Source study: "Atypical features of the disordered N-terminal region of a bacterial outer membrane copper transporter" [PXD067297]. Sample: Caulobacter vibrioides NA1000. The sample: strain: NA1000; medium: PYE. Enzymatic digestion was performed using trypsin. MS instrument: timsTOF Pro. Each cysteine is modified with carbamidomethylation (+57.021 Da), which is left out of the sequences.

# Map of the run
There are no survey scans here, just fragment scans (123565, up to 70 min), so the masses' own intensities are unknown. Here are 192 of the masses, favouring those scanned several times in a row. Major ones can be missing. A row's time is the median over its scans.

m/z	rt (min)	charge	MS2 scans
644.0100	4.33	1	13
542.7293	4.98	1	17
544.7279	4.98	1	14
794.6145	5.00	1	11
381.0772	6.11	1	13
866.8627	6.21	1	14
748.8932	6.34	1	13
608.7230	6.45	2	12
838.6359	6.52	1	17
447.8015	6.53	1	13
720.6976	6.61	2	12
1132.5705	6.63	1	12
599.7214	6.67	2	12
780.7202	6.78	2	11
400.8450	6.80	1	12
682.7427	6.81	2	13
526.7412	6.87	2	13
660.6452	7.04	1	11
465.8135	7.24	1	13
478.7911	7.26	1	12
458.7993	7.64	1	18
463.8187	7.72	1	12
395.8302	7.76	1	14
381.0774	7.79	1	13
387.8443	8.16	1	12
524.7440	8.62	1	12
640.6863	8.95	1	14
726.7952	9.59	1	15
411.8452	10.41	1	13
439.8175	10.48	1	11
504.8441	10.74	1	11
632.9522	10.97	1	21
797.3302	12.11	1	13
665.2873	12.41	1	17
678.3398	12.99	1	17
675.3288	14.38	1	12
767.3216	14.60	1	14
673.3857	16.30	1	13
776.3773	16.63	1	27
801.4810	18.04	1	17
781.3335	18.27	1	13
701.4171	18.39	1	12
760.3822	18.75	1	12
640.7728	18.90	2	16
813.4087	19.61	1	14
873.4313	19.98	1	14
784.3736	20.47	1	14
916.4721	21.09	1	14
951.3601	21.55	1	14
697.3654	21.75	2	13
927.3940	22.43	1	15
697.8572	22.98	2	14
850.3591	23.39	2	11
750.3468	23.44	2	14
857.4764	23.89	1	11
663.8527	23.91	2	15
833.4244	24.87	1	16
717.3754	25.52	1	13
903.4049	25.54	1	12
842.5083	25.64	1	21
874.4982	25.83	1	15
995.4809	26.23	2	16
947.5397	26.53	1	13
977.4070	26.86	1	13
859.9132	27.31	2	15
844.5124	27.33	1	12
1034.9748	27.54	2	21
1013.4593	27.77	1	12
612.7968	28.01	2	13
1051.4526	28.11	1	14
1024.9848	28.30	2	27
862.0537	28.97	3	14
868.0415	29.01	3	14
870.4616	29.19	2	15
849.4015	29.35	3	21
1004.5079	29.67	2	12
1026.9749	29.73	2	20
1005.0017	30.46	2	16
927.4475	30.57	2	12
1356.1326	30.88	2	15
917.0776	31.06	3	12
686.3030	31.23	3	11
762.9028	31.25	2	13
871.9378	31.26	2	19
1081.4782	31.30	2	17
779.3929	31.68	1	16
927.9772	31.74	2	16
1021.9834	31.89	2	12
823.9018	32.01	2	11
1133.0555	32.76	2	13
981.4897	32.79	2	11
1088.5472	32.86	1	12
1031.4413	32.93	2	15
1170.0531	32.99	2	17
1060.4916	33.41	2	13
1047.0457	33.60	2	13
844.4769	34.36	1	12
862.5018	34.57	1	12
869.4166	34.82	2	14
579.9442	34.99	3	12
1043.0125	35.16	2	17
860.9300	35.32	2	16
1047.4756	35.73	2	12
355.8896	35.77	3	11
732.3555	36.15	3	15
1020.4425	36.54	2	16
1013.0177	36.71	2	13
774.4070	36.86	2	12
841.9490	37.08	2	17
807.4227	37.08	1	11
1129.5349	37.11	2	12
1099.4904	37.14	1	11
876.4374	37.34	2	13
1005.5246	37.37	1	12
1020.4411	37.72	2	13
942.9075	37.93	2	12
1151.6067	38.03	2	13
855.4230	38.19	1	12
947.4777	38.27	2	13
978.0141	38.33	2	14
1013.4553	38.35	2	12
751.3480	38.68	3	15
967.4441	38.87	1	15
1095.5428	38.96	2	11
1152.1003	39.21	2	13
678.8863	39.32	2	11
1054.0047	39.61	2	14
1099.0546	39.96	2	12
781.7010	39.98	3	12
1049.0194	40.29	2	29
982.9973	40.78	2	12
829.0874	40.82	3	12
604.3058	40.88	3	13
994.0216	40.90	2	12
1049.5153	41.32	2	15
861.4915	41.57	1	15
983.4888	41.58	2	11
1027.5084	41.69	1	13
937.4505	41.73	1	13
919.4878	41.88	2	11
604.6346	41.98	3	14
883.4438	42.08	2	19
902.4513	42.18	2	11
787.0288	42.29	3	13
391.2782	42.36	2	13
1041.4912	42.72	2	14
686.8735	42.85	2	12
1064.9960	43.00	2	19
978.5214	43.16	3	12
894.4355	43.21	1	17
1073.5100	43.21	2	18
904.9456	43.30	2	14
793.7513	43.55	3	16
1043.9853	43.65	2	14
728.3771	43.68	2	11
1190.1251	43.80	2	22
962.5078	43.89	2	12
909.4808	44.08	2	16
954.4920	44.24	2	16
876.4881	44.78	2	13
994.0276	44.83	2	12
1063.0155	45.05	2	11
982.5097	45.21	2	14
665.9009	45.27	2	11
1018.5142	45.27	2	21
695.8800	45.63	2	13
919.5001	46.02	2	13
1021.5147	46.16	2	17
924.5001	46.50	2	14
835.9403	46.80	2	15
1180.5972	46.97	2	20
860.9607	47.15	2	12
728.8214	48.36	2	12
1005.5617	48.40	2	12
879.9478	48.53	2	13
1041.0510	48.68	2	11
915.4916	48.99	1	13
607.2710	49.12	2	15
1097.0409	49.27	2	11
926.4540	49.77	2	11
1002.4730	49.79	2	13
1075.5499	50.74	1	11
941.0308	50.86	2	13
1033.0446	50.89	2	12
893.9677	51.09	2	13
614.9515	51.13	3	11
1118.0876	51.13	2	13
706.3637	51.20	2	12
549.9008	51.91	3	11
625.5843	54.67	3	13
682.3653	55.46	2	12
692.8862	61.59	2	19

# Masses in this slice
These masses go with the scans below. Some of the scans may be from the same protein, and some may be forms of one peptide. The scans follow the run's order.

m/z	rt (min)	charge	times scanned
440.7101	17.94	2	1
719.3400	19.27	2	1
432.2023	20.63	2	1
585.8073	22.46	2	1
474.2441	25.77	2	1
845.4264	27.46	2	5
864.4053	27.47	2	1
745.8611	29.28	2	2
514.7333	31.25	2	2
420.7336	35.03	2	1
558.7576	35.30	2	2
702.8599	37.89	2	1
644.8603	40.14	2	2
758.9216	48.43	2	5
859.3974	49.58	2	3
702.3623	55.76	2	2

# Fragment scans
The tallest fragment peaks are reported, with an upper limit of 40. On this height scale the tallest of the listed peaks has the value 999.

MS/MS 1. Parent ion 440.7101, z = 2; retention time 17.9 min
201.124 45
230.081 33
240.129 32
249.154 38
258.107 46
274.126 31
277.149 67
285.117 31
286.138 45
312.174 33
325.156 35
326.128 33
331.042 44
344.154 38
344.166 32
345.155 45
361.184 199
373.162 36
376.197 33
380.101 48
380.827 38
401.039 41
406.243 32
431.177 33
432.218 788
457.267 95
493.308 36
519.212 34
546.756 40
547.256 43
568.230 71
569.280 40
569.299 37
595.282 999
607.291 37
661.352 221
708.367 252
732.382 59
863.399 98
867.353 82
Fragment matches: 258.107 (internal-AAD) | 286.138 (b3) | 344.154 (y3-NH3) | 361.184 (y3) | 432.218 (y4) | 595.282 (y5) | 708.367 (y6)
Possible peptides: {"GDLYAADR": "99%"}

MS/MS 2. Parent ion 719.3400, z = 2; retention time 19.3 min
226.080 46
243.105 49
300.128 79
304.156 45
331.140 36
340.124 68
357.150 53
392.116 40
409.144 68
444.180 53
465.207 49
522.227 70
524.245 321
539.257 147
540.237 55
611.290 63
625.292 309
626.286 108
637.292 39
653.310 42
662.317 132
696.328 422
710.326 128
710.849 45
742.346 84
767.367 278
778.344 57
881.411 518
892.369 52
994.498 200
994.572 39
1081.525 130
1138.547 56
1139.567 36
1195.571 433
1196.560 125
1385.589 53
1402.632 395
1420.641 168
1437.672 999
Fragment matches: 226.080 (b2-NH3) | 243.105 (b2) | 300.128 (b3) | 304.156 (y2) | 340.124 (b4-NH3) | 357.150 (b4) | 444.180 (b5) | 524.245 (y4) | 539.257 (b6-H2O) | 540.237 (b6-NH3) | 625.292 (y5) | 662.317 (y13++) | 696.328 (y6) | 710.326 (prec-H2O++) | 742.346 (b8) | 767.367 (y7) | 881.411 (y8) | 994.498 (y9) | 1081.525 (y10) | 1138.547 (y11) | 1195.571 (y12) | 1437.672 (prec)
Possible peptides: {"NQGGSINAATGYER": "99%"}

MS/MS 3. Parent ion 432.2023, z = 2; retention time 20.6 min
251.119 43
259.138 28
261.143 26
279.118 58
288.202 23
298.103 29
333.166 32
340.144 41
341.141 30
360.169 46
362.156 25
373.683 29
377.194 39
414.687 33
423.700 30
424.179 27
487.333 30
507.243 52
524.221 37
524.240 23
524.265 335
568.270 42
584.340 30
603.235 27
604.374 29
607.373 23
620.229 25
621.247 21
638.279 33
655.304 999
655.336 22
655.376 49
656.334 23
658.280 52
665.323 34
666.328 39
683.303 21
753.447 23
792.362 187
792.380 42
Fragment matches: 251.119 (internal-MF-CO) | 279.118 (internal-MF) | 340.144 (b3) | 360.169 (y3-NH3) | 377.194 (y3) | 507.243 (y4-NH3) | 524.265 (y4) | 638.279 (y5-NH3) | 655.304 (y5) | 792.362 (y6)
Possible peptides: {"AHMFMAR": "98%"}

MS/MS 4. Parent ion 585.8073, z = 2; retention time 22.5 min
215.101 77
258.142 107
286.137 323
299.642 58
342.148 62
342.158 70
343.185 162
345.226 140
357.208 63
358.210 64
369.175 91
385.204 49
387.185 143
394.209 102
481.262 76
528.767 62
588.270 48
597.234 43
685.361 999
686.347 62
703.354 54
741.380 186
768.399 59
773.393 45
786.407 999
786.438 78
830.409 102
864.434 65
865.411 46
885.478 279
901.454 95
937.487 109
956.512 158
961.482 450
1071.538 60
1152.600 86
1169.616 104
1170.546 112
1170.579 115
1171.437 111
Fragment matches: 215.101 (b2) | 258.142 (a3) | 286.137 (b3) | 343.185 (y6++) | 345.226 (y3) | 385.204 (b4) | 387.185 (internal-DAVT) | 685.361 (y6) | 768.399 (y7-H2O) | 786.407 (y7) | 885.478 (y8) | 956.512 (y9) | 1071.538 (y10)
Possible peptides: {"VDAVTPQDVAR": "99%"}

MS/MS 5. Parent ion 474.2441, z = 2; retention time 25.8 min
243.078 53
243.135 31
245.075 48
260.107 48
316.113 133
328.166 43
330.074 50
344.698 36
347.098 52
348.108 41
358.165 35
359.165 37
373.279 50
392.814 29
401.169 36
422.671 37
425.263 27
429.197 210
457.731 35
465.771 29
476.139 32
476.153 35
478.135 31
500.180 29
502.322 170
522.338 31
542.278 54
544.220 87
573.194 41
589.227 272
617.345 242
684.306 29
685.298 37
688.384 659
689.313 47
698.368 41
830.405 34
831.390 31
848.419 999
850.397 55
Fragment matches: 243.135 (internal-EL) | 245.075 (internal-DE) | 260.107 (b2) | 316.113 (internal-ADE) | 344.698 (y6++) | 347.098 (internal-CAD) | 373.279 (y3) | 429.197 (internal-ADEL) | 502.322 (y4) | 617.345 (y5) | 688.384 (y6) | 830.405 (y7-H2O) | 831.390 (y7-NH3) | 848.419 (y7)
Possible peptides: {"VCADELIK": "65%", "VCADELLK": "35%"}
These differ only by I and L, which have the same mass.

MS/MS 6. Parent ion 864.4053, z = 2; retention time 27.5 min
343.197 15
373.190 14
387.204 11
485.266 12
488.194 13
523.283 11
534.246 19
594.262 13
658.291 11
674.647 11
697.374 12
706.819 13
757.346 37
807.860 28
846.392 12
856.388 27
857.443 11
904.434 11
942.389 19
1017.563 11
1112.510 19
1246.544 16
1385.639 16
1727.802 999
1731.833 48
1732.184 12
Fragment matches: 343.197 (b3) | 485.266 (b5) | 757.346 (y15++) | 807.860 (y16++) | 857.443 (b9) | 942.389 (y9) | 1112.510 (y11) | 1385.639 (y14) | 1727.802 (prec)
Possible peptides: {"LTQAAMGIAQTAGEEAK with a potassium ion in place of a proton (+37.956 Da); the site is not settled": "40%"}

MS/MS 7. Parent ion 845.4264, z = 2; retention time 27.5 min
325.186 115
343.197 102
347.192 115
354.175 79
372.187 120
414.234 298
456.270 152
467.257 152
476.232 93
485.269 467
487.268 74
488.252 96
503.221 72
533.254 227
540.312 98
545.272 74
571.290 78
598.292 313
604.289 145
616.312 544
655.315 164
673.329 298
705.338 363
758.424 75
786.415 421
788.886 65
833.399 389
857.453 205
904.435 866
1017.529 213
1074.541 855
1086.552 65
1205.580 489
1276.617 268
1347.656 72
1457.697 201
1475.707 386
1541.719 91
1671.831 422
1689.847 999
Fragment matches: 325.186 (b3-H2O) | 343.197 (b3) | 347.192 (y3) | 372.187 (internal-TQAA) | 414.234 (b4) | 467.257 (b5-H2O) | 476.232 (y4) | 485.269 (b5) | 533.254 (y5) | 604.289 (y6) | 616.312 (b6) | 655.315 (b7-H2O) | 673.329 (b7) | 705.338 (y7) | 758.424 (a8) | 786.415 (b8) | 788.886 (y16++) | 833.399 (y8) | 857.453 (b9) | 904.435 (y9) | 1017.529 (y10) | 1074.541 (y11) | 1086.552 (b11) | 1205.580 (y12) | 1276.617 (y13) | 1347.656 (y14) | 1457.697 (y15-H2O) | 1475.707 (y15) | 1689.847 (prec)
Possible peptides: {"LTQAAMGIAQTAGEEAK": "99%"}

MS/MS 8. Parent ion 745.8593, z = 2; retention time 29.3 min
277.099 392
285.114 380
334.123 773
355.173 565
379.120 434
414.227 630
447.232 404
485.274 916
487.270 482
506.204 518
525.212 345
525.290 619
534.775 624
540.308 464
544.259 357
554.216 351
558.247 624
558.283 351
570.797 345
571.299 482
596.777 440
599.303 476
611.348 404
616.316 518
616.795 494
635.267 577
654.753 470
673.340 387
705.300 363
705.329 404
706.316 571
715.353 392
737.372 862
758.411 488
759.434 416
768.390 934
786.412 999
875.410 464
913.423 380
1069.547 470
Compared with scan 7, this peptide measures about 199.13 Da lighter. The peaks in common include scan 7's b4, b5, b6, b7 and b8. Moved by the same mass: scan 7's y4 to 277.099 (y2 here), y5 to 334.123 (y3 here), y7 to 506.204 (y5 here), y9 to 705.300 (y7 here), y11 to 875.410 (y9 here).
Fragment matches: 277.099 (y2) | 334.123 (y3) | 414.227 (b4) | 485.274 (b5) | 506.204 (y5) | 616.316 (b6) | 673.340 (b7) | 705.300 (y7) | 768.390 (b8-H2O) | 786.412 (b8) | 875.410 (y9) | 1069.547 (b11-NH3)
Possible peptides: {"LTQAAMGIAQTAGEE": "99%"}

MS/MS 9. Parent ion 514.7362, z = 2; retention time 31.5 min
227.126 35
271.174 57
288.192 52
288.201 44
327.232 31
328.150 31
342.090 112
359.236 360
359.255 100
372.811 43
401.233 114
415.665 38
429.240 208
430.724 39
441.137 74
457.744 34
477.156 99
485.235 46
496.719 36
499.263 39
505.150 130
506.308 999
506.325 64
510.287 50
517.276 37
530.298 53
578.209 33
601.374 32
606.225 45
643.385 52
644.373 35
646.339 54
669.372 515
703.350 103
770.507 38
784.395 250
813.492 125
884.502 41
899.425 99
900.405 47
Fragment matches: 271.174 (y2-NH3) | 288.201 (y2) | 342.090 (b3-H2O) | 359.236 (y3) | 505.150 (b4-H2O) | 506.308 (y4) | 669.372 (y5) | 784.395 (y6) | 899.425 (y7)
Possible peptides: {"EDDYFALR": "99%"}

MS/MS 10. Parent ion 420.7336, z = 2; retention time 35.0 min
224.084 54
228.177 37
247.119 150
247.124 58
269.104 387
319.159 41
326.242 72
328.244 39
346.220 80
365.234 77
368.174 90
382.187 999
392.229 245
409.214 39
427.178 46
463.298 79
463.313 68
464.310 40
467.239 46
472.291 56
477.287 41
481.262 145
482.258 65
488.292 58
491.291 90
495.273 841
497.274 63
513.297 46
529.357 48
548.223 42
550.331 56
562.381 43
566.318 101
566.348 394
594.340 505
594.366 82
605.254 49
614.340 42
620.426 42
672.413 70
Fragment matches: 247.124 (y2) | 269.104 (b2) | 326.242 (internal-ILV) | 382.187 (b3) | 463.298 (internal-HILV) | 495.273 (b4) | 594.340 (b5)
Possible peptides: {"MHILVVE": "80%"}

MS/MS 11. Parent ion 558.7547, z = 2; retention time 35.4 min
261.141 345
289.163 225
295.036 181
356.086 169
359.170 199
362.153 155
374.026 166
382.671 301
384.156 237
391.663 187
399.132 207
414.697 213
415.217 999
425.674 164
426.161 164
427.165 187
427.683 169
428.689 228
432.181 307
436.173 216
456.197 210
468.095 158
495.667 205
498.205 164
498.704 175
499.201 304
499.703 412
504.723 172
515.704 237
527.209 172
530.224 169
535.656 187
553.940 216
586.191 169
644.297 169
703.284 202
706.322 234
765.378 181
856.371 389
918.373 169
Fragment matches: 261.141 (y2) | 359.170 (b3) | 415.217 (y4) | 456.197 (b4-H2O) | 856.371 (b8) | 918.373 (y8)
Possible peptides: {"VVCDPMPGLE": "45%"}

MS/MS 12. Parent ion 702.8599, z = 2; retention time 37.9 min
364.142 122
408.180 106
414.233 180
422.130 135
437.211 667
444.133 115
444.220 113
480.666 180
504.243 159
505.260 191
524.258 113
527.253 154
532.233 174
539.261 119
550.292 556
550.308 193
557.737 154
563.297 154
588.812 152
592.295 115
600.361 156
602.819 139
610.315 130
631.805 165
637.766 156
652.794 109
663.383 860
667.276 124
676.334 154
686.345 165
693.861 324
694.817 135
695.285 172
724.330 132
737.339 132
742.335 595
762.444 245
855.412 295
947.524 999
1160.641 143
Fragment matches: 437.211 (y3) | 550.292 (y4) | 602.819 (y11++) | 663.383 (y5) | 693.861 (prec-H2O++) | 724.330 (b8-H2O) | 742.335 (b8) | 762.444 (y6) | 855.412 (b9) | 947.524 (y8)
Possible peptides: {"AEQ[Deamidated]GAGQVLLFDR": "95%"}

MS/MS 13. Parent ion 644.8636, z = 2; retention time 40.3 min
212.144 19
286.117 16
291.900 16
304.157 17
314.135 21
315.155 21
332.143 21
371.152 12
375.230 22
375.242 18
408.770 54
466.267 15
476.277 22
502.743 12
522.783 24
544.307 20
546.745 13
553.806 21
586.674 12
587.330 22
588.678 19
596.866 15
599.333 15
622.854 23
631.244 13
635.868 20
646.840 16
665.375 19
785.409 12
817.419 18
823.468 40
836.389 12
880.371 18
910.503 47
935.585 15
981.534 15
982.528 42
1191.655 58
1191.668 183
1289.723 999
Fragment matches: 375.230 (y3) | 466.267 (b5) | 476.277 (y4) | 587.330 (y11-H2O++) | 635.868 (prec-H2O++) | 823.468 (y7) | 910.503 (y8) | 981.534 (y9) | 1191.668 (y11)
Possible peptides: {"PPLASSFITTVR": "99%"}

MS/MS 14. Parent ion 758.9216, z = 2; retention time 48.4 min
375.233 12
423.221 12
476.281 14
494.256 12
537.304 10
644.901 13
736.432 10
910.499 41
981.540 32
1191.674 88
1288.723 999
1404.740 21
Compared with scan 13, the neutral mass is about 228.12 Da heavier. Recurring here: scan 13's y3, y4, y8, y9 and y11.
Fragment matches: 375.233 (y3) | 423.221 (b4) | 476.281 (y4) | 736.432 (y6) | 910.499 (y8) | 981.540 (y9) | 1191.674 (y11) | 1288.723 (y12)
Possible peptides: {"IDPPLASSFITTVR": "99%"}

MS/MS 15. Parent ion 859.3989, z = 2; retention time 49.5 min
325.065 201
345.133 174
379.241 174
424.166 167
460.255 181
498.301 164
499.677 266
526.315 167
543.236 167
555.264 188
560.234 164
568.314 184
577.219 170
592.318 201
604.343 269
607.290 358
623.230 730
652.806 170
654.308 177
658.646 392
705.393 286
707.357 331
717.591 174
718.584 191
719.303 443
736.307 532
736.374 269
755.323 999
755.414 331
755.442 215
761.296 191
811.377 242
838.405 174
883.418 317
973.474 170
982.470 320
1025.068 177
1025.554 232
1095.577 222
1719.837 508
Fragment matches: 424.166 (y3) | 460.255 (internal-KPFS) | 623.230 (b6) | 736.307 (b7) | 755.323 (y6) | 883.418 (y7) | 982.470 (y8) | 1095.577 (y9)
Possible peptides: {"TGADDYLVKPFSFEE": "90%"}

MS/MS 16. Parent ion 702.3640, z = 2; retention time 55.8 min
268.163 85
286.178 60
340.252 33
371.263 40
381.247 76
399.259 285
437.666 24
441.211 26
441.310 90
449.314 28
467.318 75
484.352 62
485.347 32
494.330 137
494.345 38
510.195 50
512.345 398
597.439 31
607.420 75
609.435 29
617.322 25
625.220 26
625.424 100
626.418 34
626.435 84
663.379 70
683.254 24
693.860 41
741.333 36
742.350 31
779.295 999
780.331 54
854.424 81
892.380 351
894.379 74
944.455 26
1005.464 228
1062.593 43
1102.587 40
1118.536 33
Fragment matches: 663.379 (y5) | 693.860 (prec-NH3++) | 854.424 (b9)
Possible peptides: {"AEQGAGQVLLFDR": "60%"}

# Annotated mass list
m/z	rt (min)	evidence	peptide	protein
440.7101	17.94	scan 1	GDLYAADR	Zinc protease (A0A0H3CBS2)
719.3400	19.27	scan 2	NQGGSINAATGYER	Zinc protease (A0A0H3CBS2)
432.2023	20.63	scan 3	AHMFMAR	Zinc protease (A0A0H3CBS2)
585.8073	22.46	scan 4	VDAVTPQDVAR	Zinc protease (A0A0H3CBS2)
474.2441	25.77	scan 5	VCADELIK (I or L uncertain)	Zinc protease (A0A0H3CBS2)
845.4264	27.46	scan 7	LTQAAMGIAQTAGEEAK	BMFP membrane fusogenic protein (A0A0H3C618)
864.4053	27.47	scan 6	LTQAAMGIAQTAGEEAK with a potassium ion in place of a proton (+37.956 Da) (unlocalised) (only a guess)	BMFP membrane fusogenic protein (A0A0H3C618), if the peptide is right
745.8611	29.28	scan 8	LTQAAMGIAQTAGEE	BMFP membrane fusogenic protein (A0A0H3C618)
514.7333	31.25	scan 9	EDDYFALR	Zinc protease (A0A0H3CBS2)
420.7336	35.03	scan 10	MHILVVE (uncertain)	Two-component response regulator protein (A0A0H3C6A7), if the peptide is right
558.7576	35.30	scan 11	VVCDPMPGLE (only a guess)	Zinc protease (A0A0H3CBS2), if the peptide is right
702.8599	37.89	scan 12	AEQ[Deamidated]GAGQVLLFDR	Zinc protease (A0A0H3CBS2)
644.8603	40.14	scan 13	PPLASSFITTVR	Two-component response regulator protein (A0A0H3C6A7)
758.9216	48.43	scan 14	IDPPLASSFITTVR	Two-component response regulator protein (A0A0H3C6A7)
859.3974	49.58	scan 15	TGADDYLVKPFSFEE	Two-component response regulator protein (A0A0H3C6A7)
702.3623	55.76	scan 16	AEQGAGQVLLFDR (uncertain)	Zinc protease (A0A0H3CBS2), if the peptide is right

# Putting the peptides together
- Scans 1, 2, 3, 4, 5, 9 and 12: 7 peptides of Zinc protease (CCNA_03509, A0A0H3CBS2). These scans cover residues 71-84, 177-184, 250-257, 315-322, 341-347, 354-366 and 377-387 of its 423 residues. Scans 11 and 16 may belong here too.
- Scans 7 and 8: 2 peptides of BMFP membrane fusogenic protein (CCNA_00526, A0A0H3C618). These scans cover residues 14-30 of its 85 residues. Scan 6 may belong here too.
- Scans 13, 14 and 15: 3 peptides of Two-component response regulator protein (CCNA_01351, A0A0H3C6A7). These scans cover residues 101-115 and 212-225 of its 242 residues. Scan 10 may belong here too.